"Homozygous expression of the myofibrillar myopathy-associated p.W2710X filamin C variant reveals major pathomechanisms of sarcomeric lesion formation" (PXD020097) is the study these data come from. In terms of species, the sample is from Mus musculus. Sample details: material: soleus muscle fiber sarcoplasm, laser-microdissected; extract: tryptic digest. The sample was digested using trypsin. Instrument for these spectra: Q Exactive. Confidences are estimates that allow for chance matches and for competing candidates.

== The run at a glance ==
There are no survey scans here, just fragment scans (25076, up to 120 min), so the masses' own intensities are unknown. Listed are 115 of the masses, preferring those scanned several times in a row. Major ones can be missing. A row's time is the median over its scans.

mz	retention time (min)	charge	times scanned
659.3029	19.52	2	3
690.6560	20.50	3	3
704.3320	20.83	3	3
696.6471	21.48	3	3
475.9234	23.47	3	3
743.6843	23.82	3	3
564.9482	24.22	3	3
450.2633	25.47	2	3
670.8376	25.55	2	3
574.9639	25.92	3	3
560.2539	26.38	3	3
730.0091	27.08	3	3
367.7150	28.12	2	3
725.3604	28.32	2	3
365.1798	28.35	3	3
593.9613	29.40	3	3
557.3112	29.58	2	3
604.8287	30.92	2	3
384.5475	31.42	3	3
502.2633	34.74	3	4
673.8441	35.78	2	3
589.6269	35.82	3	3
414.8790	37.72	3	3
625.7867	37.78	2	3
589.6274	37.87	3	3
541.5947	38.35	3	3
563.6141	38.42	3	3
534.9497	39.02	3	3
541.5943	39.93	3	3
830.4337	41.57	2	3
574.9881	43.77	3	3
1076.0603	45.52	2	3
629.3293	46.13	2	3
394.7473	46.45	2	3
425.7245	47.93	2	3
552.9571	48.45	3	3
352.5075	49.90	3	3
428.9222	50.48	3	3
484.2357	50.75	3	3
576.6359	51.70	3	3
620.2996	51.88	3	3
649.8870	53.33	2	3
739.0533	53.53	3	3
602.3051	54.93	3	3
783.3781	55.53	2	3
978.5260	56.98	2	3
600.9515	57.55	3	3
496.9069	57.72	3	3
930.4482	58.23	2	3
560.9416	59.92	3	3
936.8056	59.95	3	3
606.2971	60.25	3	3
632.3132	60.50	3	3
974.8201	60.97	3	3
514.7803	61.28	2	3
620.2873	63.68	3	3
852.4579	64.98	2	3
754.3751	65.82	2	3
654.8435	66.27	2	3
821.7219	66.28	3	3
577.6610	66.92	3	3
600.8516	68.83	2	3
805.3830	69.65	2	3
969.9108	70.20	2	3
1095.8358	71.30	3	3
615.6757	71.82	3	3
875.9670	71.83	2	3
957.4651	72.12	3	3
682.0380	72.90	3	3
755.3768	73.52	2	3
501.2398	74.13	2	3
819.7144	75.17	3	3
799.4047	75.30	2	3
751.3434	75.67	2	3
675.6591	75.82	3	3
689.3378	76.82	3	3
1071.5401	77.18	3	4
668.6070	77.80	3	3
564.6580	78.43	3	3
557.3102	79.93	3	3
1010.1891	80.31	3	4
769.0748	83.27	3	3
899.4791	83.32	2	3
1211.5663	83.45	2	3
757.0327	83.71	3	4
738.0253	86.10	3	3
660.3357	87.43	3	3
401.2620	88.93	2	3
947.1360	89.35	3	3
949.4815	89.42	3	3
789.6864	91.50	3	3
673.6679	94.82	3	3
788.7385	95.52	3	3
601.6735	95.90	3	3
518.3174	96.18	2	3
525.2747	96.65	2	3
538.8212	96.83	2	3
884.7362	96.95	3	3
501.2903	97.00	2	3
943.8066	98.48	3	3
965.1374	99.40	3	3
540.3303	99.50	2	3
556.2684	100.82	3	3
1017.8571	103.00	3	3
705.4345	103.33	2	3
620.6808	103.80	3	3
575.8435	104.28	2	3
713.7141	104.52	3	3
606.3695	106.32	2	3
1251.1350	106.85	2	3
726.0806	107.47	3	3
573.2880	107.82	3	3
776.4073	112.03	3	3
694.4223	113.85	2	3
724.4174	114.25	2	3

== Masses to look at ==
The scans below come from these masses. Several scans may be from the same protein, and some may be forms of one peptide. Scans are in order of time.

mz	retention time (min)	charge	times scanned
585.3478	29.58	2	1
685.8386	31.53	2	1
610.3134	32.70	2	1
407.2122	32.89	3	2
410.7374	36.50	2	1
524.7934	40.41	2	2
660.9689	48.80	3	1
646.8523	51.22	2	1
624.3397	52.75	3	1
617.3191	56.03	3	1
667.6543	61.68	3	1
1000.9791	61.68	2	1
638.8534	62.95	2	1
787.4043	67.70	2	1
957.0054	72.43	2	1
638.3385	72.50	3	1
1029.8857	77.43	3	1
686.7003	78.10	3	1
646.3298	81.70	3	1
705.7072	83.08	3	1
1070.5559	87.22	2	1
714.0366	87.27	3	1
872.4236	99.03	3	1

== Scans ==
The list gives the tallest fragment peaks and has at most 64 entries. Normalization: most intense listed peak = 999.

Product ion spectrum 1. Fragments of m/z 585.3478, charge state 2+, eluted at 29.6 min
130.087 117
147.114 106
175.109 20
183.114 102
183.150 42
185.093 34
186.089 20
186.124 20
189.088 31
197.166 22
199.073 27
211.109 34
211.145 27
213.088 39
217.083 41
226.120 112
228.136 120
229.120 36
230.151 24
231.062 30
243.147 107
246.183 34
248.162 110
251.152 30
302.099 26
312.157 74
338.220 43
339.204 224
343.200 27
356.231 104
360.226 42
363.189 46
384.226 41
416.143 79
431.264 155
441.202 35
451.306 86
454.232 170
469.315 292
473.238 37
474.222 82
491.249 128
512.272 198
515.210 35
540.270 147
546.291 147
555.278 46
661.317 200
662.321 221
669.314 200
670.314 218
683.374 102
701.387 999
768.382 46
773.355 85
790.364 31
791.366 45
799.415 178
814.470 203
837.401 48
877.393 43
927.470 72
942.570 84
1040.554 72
Ranked matches: {"LNKIPIQDTK": "confident"}
Source protein: Titin (Ttn, A2ASS6)
Peak labels:
- y1-NH3, 130.087
- y1, 147.114
- internal IP-CO, 183.150
- internal DT-CO, 189.088
- internal DT-H2O, 199.073
- b2-NH3, 211.109
- internal IP, 211.145
- internal DT, 217.083
- b2, 228.136
- y2-H2O, 230.151
- internal NK, 243.147
- y2, 248.162
- b3-H2O, 338.220
- b3-NH3, 339.204
- b3, 356.231
- y3, 363.189
- b4-H2O, 451.306
- internal PIQD, 454.232
- b4, 469.315
- y4-H2O, 473.238
- y4-NH3, 474.222
- y4, 491.249
- internal PIQDT, 555.278
- y6-H2O, 683.374
- y6, 701.387
- y7, 814.470
- y8, 942.570

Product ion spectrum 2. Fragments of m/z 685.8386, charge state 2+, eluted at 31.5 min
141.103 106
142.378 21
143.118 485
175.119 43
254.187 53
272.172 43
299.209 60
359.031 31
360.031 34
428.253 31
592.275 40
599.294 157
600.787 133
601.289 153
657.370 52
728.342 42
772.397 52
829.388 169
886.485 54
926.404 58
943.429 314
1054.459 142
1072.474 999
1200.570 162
Ranked matches: {"[+57.0215]-LKENTEYNFR": "probable"}
Source protein: Titin (Ttn, A2ASS6)
Peak labels:
- a1, 143.118
- y1, 175.119
- b2, 299.209
- b3, 428.253
- y9-NH3²⁺, 592.275
- y4, 599.294
- y9²⁺, 600.787
- y9²⁺+i, 601.289
- y5, 728.342
- y6, 829.388
- y7-NH3, 926.404
- y7, 943.429
- y8-H2O, 1054.459
- y8, 1072.474
- y9, 1200.570

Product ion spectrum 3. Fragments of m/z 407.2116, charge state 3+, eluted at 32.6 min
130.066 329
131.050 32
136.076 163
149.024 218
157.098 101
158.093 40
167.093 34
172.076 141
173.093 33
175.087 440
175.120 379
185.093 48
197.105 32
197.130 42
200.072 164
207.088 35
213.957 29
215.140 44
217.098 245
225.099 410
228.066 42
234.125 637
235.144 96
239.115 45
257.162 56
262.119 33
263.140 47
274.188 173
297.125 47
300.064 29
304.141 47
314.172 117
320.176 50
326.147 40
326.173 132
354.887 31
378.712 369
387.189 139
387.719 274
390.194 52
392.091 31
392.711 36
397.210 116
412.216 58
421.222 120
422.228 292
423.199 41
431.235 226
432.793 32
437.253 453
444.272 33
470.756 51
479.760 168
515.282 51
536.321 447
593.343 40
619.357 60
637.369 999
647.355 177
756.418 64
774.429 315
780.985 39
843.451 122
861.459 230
Ranked matches: {"NFPSHTVYVR": "confident"}
Source protein: Titin (Ttn, A2ASS6)
Peak labels:
- immonium Y, 136.076
- internal PS-CO, 157.098
- y1-NH3, 158.093
- y1, 175.120
- internal PS, 185.093
- internal SH-CO, 197.105
- internal SH-H2O, 207.088
- internal SH, 225.099
- a2, 234.125
- internal VY-CO, 235.144
- internal HT, 239.115
- y2-NH3, 257.162
- b2, 262.119
- internal VY, 263.140
- y2, 274.188
- y8³⁺, 320.176
- internal SHT, 326.147
- y6-H2O²⁺, 378.712
- y6²⁺, 387.719
- y7-H2O²⁺, 422.228
- internal PSHT, 423.199
- y7²⁺, 431.235
- y3, 437.253
- y8-H2O²⁺, 470.756
- y8²⁺, 479.760
- y4, 536.321
- y5-H2O, 619.357
- y5, 637.369
- y6-H2O, 756.418
- y6, 774.429
- y7-H2O, 843.451
- y7, 861.459

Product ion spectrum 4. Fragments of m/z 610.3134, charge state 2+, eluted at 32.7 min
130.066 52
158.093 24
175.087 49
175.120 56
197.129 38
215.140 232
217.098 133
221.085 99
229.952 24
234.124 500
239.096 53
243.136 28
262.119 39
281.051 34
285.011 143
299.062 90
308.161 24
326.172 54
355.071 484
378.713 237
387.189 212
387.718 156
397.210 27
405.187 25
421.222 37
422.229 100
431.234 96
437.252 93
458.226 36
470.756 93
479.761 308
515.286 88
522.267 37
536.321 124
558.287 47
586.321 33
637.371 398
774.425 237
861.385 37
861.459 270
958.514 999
The same neutral mass as scan 3, at another charge and at about the same time. The peaks in common include scan 3's y3, y4, y5, y6, y6²⁺, y7, y7²⁺ and y8²⁺.
Ranked matches: {"NFPSHTVYVR": "confident"}
Source protein: Titin (Ttn, A2ASS6)
Peak labels:
- y1-NH3, 158.093
- y1, 175.120
- a2, 234.124
- b2, 262.119
- y6-H2O²⁺, 378.713
- y6²⁺, 387.718
- y7-H2O²⁺, 422.229
- y7²⁺, 431.234
- y3, 437.252
- y8-H2O²⁺, 470.756
- y8²⁺, 479.761
- internal PSHTV, 522.267
- y4, 536.321
- y5, 637.371
- y6, 774.425
- y7, 861.459
- y8, 958.514

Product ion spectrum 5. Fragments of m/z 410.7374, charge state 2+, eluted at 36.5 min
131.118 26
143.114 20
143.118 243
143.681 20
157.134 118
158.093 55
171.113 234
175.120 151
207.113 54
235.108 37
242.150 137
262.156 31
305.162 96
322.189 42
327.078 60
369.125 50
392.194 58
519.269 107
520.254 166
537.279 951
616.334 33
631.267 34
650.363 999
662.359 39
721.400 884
Ranked matches: {"VAIQSFR": "confident"}
Source protein: Titin (Ttn, A2ASS6)
Peak labels:
- a2, 143.118
- y1-NH3, 158.093
- b2, 171.113
- y1, 175.120
- internal SF-CO, 207.113
- internal SF, 235.108
- internal IQ, 242.150
- y2-NH3, 305.162
- y2, 322.189
- y3-NH3, 392.194
- y4-H2O, 519.269
- y4-NH3, 520.254
- y4, 537.279
- y5, 650.363
- y6, 721.400

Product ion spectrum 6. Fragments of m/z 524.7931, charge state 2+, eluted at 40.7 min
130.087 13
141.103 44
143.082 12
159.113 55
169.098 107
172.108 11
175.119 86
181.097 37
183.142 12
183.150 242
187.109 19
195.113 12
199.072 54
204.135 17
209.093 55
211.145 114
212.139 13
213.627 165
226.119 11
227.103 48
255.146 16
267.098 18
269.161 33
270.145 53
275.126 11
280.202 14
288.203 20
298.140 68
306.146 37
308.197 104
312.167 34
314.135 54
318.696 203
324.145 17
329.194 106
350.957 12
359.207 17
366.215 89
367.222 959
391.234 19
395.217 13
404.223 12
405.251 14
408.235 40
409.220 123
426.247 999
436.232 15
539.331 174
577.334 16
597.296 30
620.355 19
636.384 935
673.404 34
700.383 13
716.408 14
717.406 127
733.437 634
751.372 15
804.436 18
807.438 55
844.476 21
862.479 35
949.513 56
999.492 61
Ranked matches: {"VSEPPLPPGR": "confident"}
Source protein: Titin (Ttn, A2ASS6)
Peak labels:
- a2, 159.113
- b2-H2O, 169.098
- y1, 175.119
- internal PL-CO, 183.150
- b2, 187.109
- internal PP, 195.113
- internal EP-H2O, 209.093
- internal PL, 211.145
- internal EP, 227.103
- b3-H2O, 298.140
- internal PPL, 308.197
- y3-NH3, 312.167
- internal SEP, 314.135
- y6²⁺, 318.696
- y3, 329.194
- y7²⁺, 367.222
- internal PPLP, 405.251
- y4-H2O, 408.235
- y4-NH3, 409.220
- y4, 426.247
- y5, 539.331
- y6, 636.384
- y7-NH3, 716.408
- y7, 733.437
- y8-H2O, 844.476
- y8, 862.479
- y9, 949.513

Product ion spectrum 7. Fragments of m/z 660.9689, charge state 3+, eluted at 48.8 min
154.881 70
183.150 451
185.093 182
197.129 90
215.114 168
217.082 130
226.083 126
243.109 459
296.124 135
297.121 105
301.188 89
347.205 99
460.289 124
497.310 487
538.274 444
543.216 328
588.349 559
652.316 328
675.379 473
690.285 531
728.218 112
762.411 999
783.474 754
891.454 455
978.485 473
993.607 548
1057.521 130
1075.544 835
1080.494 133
Ranked matches: {"[+57.0215]-NAADNFSEPSESSGAITAR": "likely"}
Source protein: Titin (Ttn, A2ASS6), if the peptide is right
Peak labels:
- internal PS, 185.093
- a2, 215.114
- internal SE, 217.082
- b2-NH3, 226.083
- b2, 243.109
- b3-NH3, 297.121
- y3, 347.205
- y4, 460.289
- y11²⁺, 538.274
- b5, 543.216
- y6, 588.349
- y7, 675.379
- b6, 690.285
- y8, 762.411
- y9, 891.454
- y10, 978.485
- y11-H2O, 1057.521
- y11, 1075.544

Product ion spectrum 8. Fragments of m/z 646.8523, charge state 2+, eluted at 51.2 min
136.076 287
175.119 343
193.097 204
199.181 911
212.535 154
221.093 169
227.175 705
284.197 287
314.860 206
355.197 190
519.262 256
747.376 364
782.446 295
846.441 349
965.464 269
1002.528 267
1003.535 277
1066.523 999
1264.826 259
Ranked matches: {"ILGYVVEM[+15.9949]QPK": "likely", "ILGYVVEMQP[+15.9949]K": "unlikely"}
The site of the modification is ambiguous.
Source protein: Titin (Ttn, A2ASS6), if the peptide is right
Peak labels (first sequence):
- immonium Y, 136.076
- internal GY-CO, 193.097
- a2, 199.181
- internal GY, 221.093
- b2, 227.175
- b3, 284.197
- y3-NH3, 355.197
- y4, 519.262
- y6, 747.376
- y7-CH4SO, 782.446
- y7, 846.441
- y9-CH4SO, 1002.528
- y9-CH4SO+i, 1003.535
- y9, 1066.523

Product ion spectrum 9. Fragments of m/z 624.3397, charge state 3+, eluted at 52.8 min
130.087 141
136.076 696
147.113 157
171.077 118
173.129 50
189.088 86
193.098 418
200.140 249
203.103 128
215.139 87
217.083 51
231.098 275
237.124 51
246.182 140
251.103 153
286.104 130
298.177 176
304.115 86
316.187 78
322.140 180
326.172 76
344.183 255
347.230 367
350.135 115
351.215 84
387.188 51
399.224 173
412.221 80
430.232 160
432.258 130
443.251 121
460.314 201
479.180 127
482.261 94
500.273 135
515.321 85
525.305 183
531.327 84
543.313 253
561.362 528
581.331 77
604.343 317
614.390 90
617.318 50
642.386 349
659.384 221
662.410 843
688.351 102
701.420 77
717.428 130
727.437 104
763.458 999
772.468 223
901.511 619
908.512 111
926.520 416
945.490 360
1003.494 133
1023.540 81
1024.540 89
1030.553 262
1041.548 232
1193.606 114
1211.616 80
Ranked matches: {"AKTEIVSTDYTTTLTVK": "confident"}
Source protein: Titin (Ttn, A2ASS6)
Peak labels:
- y1-NH3, 130.087
- immonium Y, 136.076
- y1, 147.113
- internal ST-H2O, 171.077
- internal ST, 189.088
- b2, 200.140
- internal TT, 203.103
- internal TL, 215.139
- internal TD, 217.083
- internal TE, 231.098
- y2, 246.182
- internal STD-H2O, 286.104
- internal TTL-H2O, 298.177
- internal STD, 304.115
- internal TTL, 316.187
- internal TEI-H2O, 326.172
- internal TEI, 344.183
- y3, 347.230
- b4-H2O, 412.221
- b4, 430.232
- internal TEIV, 443.251
- y4, 460.314
- a5, 515.321
- b5-H2O, 525.305
- b5, 543.313
- y5, 561.362
- a6, 614.390
- b6, 642.386
- y6, 662.410
- y7, 763.458
- y8-H2O, 908.512
- y8, 926.520
- b9, 945.490
- y9-H2O, 1023.540
- y9-H2O+i, 1024.540
- y9, 1041.548
- y11-H2O, 1211.616

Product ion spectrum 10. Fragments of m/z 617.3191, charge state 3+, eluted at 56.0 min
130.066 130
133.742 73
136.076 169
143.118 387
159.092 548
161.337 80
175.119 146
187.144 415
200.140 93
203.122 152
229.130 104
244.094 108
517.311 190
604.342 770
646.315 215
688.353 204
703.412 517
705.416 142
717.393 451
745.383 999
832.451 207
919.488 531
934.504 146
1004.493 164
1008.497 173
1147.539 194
Ranked matches: {"RETSTAVWSEVSATVAR": "confident"}
Source protein: Titin (Ttn, A2ASS6)
Peak labels:
- immonium W, 159.092
- y1, 175.119
- y2-NH3, 229.130
- y5, 517.311
- y6, 604.342
- b6, 646.315
- y7, 703.412
- a7, 717.393
- b7, 745.383
- y8, 832.451
- y9, 919.488
- b10, 1147.539

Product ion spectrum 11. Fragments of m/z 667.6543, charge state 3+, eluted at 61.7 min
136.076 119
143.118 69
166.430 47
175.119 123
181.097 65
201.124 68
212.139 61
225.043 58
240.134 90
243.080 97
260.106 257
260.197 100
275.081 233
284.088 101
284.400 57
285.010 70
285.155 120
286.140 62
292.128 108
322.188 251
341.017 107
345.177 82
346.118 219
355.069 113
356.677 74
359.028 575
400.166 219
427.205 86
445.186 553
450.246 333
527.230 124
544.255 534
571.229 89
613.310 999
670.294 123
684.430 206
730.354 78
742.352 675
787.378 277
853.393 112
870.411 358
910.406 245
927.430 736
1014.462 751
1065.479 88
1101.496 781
Ranked matches: {"VC[+57.0215]NAVVSGLSSGQEYQFR": "confident"}
Source protein: Titin (Ttn, A2ASS6)
Peak labels:
- immonium Y, 136.076
- y1, 175.119
- internal LS, 201.124
- b2, 260.106
- internal C[+57.0215]N, 275.081
- internal NAV, 285.155
- internal YQ, 292.128
- y2, 322.188
- internal SGLS, 345.177
- internal C[+57.0215]NA, 346.118
- b4, 445.186
- y3, 450.246
- b5-NH3, 527.230
- b5, 544.255
- y4, 613.310
- b7, 730.354
- y5, 742.352
- b8, 787.378
- y6, 870.411
- y7-NH3, 910.406
- y7, 927.430
- y8, 1014.462
- y9, 1101.496

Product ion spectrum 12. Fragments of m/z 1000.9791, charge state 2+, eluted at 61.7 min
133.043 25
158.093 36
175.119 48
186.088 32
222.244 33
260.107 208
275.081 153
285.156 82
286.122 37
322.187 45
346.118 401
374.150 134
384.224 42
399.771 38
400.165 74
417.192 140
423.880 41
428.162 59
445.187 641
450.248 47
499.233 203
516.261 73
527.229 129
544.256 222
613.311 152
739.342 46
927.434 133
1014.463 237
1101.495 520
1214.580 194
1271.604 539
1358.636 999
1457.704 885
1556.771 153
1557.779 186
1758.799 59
The same neutral mass as scan 11, in a different charge state and at about the same time. The peaks in common include that scan's b5, y1, y2, y3, y4, y7, y8 and y9.
Ranked matches: {"VC[+57.0215]NAVVSGLSSGQEYQFR": "confident"}
Source protein: Titin (Ttn, A2ASS6)
Peak labels:
- immonium C(cam), 133.043
- y1-NH3, 158.093
- y1, 175.119
- internal NA, 186.088
- b2, 260.107
- internal C[+57.0215]N, 275.081
- internal NAV, 285.156
- y2, 322.187
- internal C[+57.0215]NA, 346.118
- b3, 374.150
- internal NAVV, 384.224
- a4, 417.192
- b4-NH3, 428.162
- b4, 445.187
- y3, 450.248
- a5, 516.261
- b5-NH3, 527.229
- b5, 544.256
- y4, 613.311
- y7, 927.434
- y8, 1014.463
- y9, 1101.495
- y10, 1214.580
- y11, 1271.604
- y12, 1358.636
- y13, 1457.704
- y14, 1556.771
- y14+i, 1557.779

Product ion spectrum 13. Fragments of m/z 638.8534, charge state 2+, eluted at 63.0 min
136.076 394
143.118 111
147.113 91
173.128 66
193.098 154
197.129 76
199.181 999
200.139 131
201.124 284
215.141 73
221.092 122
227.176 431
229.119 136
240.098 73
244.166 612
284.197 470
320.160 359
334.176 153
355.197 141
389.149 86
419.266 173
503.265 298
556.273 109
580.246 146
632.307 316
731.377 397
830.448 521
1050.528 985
Ranked matches: {"ILGYVVEMQPK": "confident"}
Source protein: Titin (Ttn, A2ASS6)
Peak labels:
- immonium Y, 136.076
- y1, 147.113
- internal GY-CO, 193.098
- a2, 199.181
- internal VE-CO, 201.124
- internal GY, 221.092
- b2, 227.176
- internal VE, 229.119
- y2, 244.166
- b3, 284.197
- internal GYV, 320.160
- internal LGY, 334.176
- y3-NH3, 355.197
- internal EMQ, 389.149
- y4, 503.265
- y5, 632.307
- y6, 731.377
- y7, 830.448
- y9, 1050.528

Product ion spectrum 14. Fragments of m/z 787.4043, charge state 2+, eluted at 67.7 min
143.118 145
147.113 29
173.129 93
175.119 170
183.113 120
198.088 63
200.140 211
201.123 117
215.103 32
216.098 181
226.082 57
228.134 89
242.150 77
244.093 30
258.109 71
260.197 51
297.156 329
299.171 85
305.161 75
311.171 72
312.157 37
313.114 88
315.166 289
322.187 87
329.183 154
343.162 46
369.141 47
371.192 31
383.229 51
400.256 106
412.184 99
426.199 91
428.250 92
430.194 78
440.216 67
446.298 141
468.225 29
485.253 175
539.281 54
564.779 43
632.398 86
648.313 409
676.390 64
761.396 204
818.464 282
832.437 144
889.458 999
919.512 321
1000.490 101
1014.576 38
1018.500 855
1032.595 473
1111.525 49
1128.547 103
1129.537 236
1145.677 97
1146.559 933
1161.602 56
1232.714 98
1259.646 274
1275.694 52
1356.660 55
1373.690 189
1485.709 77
Ranked matches: {"VTNLQEGAIYYFR": "confident"}
Source protein: Titin (Ttn, A2ASS6)
Peak labels:
- a2, 173.129
- y1, 175.119
- b2-H2O, 183.113
- internal TN-H2O, 198.088
- internal NL-CO, 200.140
- b2, 201.123
- internal TN, 216.098
- internal NL, 228.134
- internal LQ, 242.150
- internal QE, 258.109
- b3-H2O, 297.156
- y2-NH3, 305.161
- internal TNL-H2O, 311.171
- b3, 315.166
- y2, 322.187
- internal TNL, 329.183
- internal LQE, 371.192
- a4, 400.256
- b4, 428.250
- internal IYY, 440.216
- y3-NH3, 468.225
- y3, 485.253
- b5-NH3, 539.281
- y9-H2O²⁺, 564.779
- y4, 648.313
- y5, 761.396
- y6, 832.437
- y7, 889.458
- y8-H2O, 1000.490
- y8, 1018.500
- y9-H2O, 1128.547
- y9-NH3, 1129.537
- y9, 1146.559
- y10, 1259.646
- y11-NH3, 1356.660
- y11, 1373.690
Another precursor seems to contribute: VDQSILTGESVSVIK, 2+, precursor 787.93. Ions: y1 147.113, b2 215.103, y2 260.197, b3 343.162, b4 430.194, y4 446.298, y6 632.398, y8 818.464, y9 919.512, y10 1032.595, y11 1145.677, y12 1232.714

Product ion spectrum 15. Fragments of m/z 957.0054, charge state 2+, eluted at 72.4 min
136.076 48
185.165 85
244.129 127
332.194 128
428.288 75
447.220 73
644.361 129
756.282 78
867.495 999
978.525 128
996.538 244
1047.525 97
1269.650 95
Ranked matches: {"KDSVTLSWEPPLIDGGAK": "probable"}
Source protein: Titin (Ttn, A2ASS6)
Peak labels:
- b2, 244.129
- y4, 332.194
- y5, 447.220
- b6, 644.361
- y9, 867.495
- y10-H2O, 978.525
- y10, 996.538
- y12, 1269.650

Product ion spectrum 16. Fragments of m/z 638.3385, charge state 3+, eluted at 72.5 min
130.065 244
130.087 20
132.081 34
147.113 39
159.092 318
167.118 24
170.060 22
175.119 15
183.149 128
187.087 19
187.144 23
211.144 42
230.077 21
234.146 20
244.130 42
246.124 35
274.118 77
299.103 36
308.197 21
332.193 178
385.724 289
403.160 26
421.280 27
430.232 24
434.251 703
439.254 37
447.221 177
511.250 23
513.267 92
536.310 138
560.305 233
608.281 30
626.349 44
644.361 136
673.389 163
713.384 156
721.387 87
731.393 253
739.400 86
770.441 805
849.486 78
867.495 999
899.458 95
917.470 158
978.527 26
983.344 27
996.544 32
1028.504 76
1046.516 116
The same neutral mass as scan 15, at another charge and at about the same time. The peaks in common include scan 15's b2, b6, y4, y5, y9 and y10.
Ranked matches: {"KDSVTLSWEPPLIDGGAK": "confident"}
Source protein: Titin (Ttn, A2ASS6)
Peak labels:
- y1-NH3, 130.087
- y1, 147.113
- immonium W, 159.092
- internal PL-CO, 183.149
- internal PL, 211.144
- internal DGG, 230.077
- b2, 244.130
- internal SW-CO, 246.124
- internal SW, 274.118
- internal PPL, 308.197
- y4, 332.193
- y8²⁺, 385.724
- internal SWE, 403.160
- internal PPLI, 421.280
- b4, 430.232
- y9²⁺, 434.251
- internal PLID, 439.254
- y5, 447.221
- b5-H2O, 513.267
- internal PPLID, 536.310
- y6, 560.305
- b6-H2O, 626.349
- b6, 644.361
- y7, 673.389
- b7-H2O, 713.384
- b7, 731.393
- y8, 770.441
- y9-H2O, 849.486
- y9, 867.495
- b8-H2O, 899.458
- b8, 917.470
- y10-H2O, 978.527
- y10, 996.544
- b9-H2O, 1028.504
- b9, 1046.516

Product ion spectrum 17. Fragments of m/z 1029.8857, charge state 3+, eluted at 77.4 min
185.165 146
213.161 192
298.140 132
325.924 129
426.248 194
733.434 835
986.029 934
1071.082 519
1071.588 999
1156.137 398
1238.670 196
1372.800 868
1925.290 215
Ranked matches: {"VLASNEYGIGLPAETAEPVKVSEPPLPPGR": "possible"}
Source protein: Titin (Ttn, A2ASS6), if the peptide is right
Peak labels:
- a2, 185.165
- b2, 213.161
- internal PAE, 298.140
- y4, 426.248
- y7, 733.434
- y19²⁺, 986.029
- y21²⁺, 1071.082
- y21²⁺+i, 1071.588
- y23²⁺, 1156.137
- y13, 1372.800

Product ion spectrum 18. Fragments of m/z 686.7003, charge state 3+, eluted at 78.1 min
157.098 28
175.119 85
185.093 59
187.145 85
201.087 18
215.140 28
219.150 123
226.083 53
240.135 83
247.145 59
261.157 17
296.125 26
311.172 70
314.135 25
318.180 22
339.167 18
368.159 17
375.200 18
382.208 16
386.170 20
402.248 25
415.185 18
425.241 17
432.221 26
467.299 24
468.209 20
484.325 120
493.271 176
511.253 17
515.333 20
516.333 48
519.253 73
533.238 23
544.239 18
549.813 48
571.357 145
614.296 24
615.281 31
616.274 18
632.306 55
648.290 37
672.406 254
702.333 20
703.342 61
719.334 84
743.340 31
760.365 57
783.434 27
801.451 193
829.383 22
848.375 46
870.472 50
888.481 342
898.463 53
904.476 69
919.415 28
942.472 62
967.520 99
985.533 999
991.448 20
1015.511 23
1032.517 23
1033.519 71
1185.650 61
Ranked matches: {"VFAENAAGLSLPSETSPLVR": "confident"}
Source protein: Titin (Ttn, A2ASS6)
Peak labels:
- internal PS-CO, 157.098
- y1, 175.119
- internal PS, 185.093
- internal AE, 201.087
- a2, 219.150
- b2, 247.145
- internal PSE-H2O, 296.125
- internal PSE, 314.135
- b3, 318.180
- internal AENA, 386.170
- internal PSET, 415.185
- y4-NH3, 467.299
- y4, 484.325
- y9²⁺, 493.271
- b5-NH3, 544.239
- y10²⁺, 549.813
- y5, 571.357
- b6-H2O, 614.296
- b6-NH3, 615.281
- b6, 632.306
- y6, 672.406
- b7, 703.342
- b8-NH3, 743.340
- b8, 760.365
- y7-H2O, 783.434
- y7, 801.451
- y8-H2O, 870.472
- y8, 888.481
- b10-H2O, 942.472
- y9-H2O, 967.520
- y9, 985.533
- y11, 1185.650
Another precursor seems to contribute: TLAYLFSGAAAAAEAESGGGGGK, 3+, precursor 686.01. Ions: b2 215.140, y3 261.157, y5 375.200, y6 432.221, y7 519.253, y9 719.334, y10 848.375, y11 919.415

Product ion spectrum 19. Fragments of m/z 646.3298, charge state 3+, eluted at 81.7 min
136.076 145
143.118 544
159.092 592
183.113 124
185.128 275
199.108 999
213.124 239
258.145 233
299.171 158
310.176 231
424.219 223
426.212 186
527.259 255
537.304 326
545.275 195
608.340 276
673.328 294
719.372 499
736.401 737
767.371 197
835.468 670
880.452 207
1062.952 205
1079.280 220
Ranked matches: {"[+57.0215]-LSWTQVSNEVQALNYK": "likely"}
Source protein: Titin (Ttn, A2ASS6), if the peptide is right
Peak labels:
- immonium Y, 136.076
- a1, 143.118
- immonium W, 159.092
- internal AL, 185.128
- b2, 258.145
- internal VQA, 299.171
- y2, 310.176
- y3, 424.219
- b3-H2O, 426.212
- b4-H2O, 527.259
- y4, 537.304
- b4, 545.275
- y5, 608.340
- b5, 673.328
- y6-NH3, 719.372
- y6, 736.401
- y7, 835.468

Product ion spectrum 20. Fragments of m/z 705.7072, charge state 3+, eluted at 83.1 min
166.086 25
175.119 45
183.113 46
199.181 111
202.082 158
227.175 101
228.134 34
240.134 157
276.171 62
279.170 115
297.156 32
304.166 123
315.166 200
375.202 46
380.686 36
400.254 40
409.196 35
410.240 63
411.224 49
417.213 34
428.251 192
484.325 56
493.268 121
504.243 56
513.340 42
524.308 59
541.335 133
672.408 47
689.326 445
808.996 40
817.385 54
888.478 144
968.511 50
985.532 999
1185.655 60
Compared with scan 18, this peptide measures about 57.02 Da heavier. Recurring here: scan 18's y1, y4, y6, y8, y9, y9²⁺ and y11. Shifted by that mass: scan 18's b2 to 304.166, b3 to 375.202, b6 to 689.326, b8 to 817.385.
Ranked matches: {"[+57.0215]-VFAENAAGLSLPSETSPLVR": "likely"}
Source protein: Titin (Ttn, A2ASS6), if the peptide is right
Peak labels:
- y1, 175.119
- a2, 276.171
- b2, 304.166
- b3, 375.202
- y4, 484.325
- y9²⁺, 493.268
- b4, 504.243
- y6, 672.408
- b6, 689.326
- b8, 817.385
- y8, 888.478
- y9-NH3, 968.511
- y9, 985.532
- y11, 1185.655

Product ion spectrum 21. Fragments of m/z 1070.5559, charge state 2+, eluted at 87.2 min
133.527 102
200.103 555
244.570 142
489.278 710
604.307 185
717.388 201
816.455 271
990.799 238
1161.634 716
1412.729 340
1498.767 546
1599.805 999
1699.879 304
Ranked matches: {"AQIEVTSSYTMLVIDNVTR": "probable"}
Source protein: Titin (Ttn, A2ASS6)
Peak labels:
- b2, 200.103
- y4, 489.278
- y5, 604.307
- y6, 717.388
- y7, 816.455
- y10, 1161.634
- y13, 1498.767
- y14, 1599.805

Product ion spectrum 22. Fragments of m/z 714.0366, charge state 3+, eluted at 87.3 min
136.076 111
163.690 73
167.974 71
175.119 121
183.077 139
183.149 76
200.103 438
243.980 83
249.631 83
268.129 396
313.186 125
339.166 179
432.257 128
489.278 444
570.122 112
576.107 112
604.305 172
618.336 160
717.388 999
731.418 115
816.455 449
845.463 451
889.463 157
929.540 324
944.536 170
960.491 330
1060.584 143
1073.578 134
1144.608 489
The same neutral mass as scan 21, in a different charge state and at about the same time. Recurring here: scan 21's b2, y4, y5, y6 and y7.
Ranked matches: {"AQIEVTSSYTMLVIDNVTR": "confident"}
Source protein: Titin (Ttn, A2ASS6)
Peak labels:
- immonium Y, 136.076
- y1, 175.119
- b2-NH3, 183.077
- b2, 200.103
- b3, 313.186
- y4, 489.278
- y5, 604.305
- y6, 717.388
- y7, 816.455
- y8, 929.540
- y9, 1060.584
- y10-NH3, 1144.608

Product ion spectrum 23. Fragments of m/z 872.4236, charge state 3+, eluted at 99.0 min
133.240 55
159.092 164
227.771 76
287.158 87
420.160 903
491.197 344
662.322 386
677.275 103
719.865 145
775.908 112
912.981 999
Ranked matches: {"C[+39.9949]YLAWNPPLQDGGASISHYIIEK": "possible"}
Source protein: Titin (Ttn, A2ASS6), if the peptide is right
Peak labels:
- immonium W, 159.092
- b3, 420.160
- b4, 491.197
- b5, 677.275
- y17²⁺, 912.981

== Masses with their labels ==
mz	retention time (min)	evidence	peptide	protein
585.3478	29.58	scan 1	LNKIPIQDTK	Ttn
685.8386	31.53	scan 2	[+57.0215]-LKENTEYNFR	Ttn
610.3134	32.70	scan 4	NFPSHTVYVR	Ttn
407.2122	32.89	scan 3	NFPSHTVYVR	Ttn
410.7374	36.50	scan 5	VAIQSFR	Ttn
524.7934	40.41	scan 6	VSEPPLPPGR	Ttn
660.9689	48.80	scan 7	[+57.0215]-NAADNFSEPSESSGAITAR (uncertain)	Ttn, if the peptide is right
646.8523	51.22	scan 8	ILGYVVEM[+15.9949]QPK (uncertain)	Ttn, if the peptide is right
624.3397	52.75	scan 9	AKTEIVSTDYTTTLTVK	Ttn
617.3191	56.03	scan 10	RETSTAVWSEVSATVAR	Ttn
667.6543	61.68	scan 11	VC[+57.0215]NAVVSGLSSGQEYQFR	Ttn
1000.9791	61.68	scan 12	VC[+57.0215]NAVVSGLSSGQEYQFR	Ttn
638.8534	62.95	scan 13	ILGYVVEMQPK	Ttn
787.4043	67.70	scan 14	VTNLQEGAIYYFR	Ttn
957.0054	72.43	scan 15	KDSVTLSWEPPLIDGGAK	Ttn
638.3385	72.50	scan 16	KDSVTLSWEPPLIDGGAK	Ttn
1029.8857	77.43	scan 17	VLASNEYGIGLPAETAEPVKVSEPPLPPGR (uncertain)	Ttn, if the peptide is right
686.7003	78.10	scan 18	VFAENAAGLSLPSETSPLVR	Ttn
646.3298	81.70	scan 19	[+57.0215]-LSWTQVSNEVQALNYK (uncertain)	Ttn, if the peptide is right
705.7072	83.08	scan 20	[+57.0215]-VFAENAAGLSLPSETSPLVR (uncertain)	Ttn, if the peptide is right
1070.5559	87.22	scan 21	AQIEVTSSYTMLVIDNVTR	Ttn
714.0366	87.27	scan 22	AQIEVTSSYTMLVIDNVTR	Ttn
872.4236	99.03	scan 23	C[+39.9949]YLAWNPPLQDGGASISHYIIEK (only a guess)	Ttn, if the peptide is right

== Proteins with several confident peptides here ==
- Scans 1, 2, 3, 4, 5, 6, 9, 10, 11, 12, 13, 14, 15, 16, 18, 21 and 22: 13 peptides of Titin (Ttn, A2ASS6). These scans cover residues 26033-26043, 26056-26073, 26343-26352, 26857-26866, 26941-26959, 27001-27018, 27081-27090, 27623-27639, 27846-27865, 27921-27927, 28127-28139, 28269-28278 and 28399-28415 of its 35213 residues. Scans 7, 8, 17, 19, 20 and 23 may belong here too.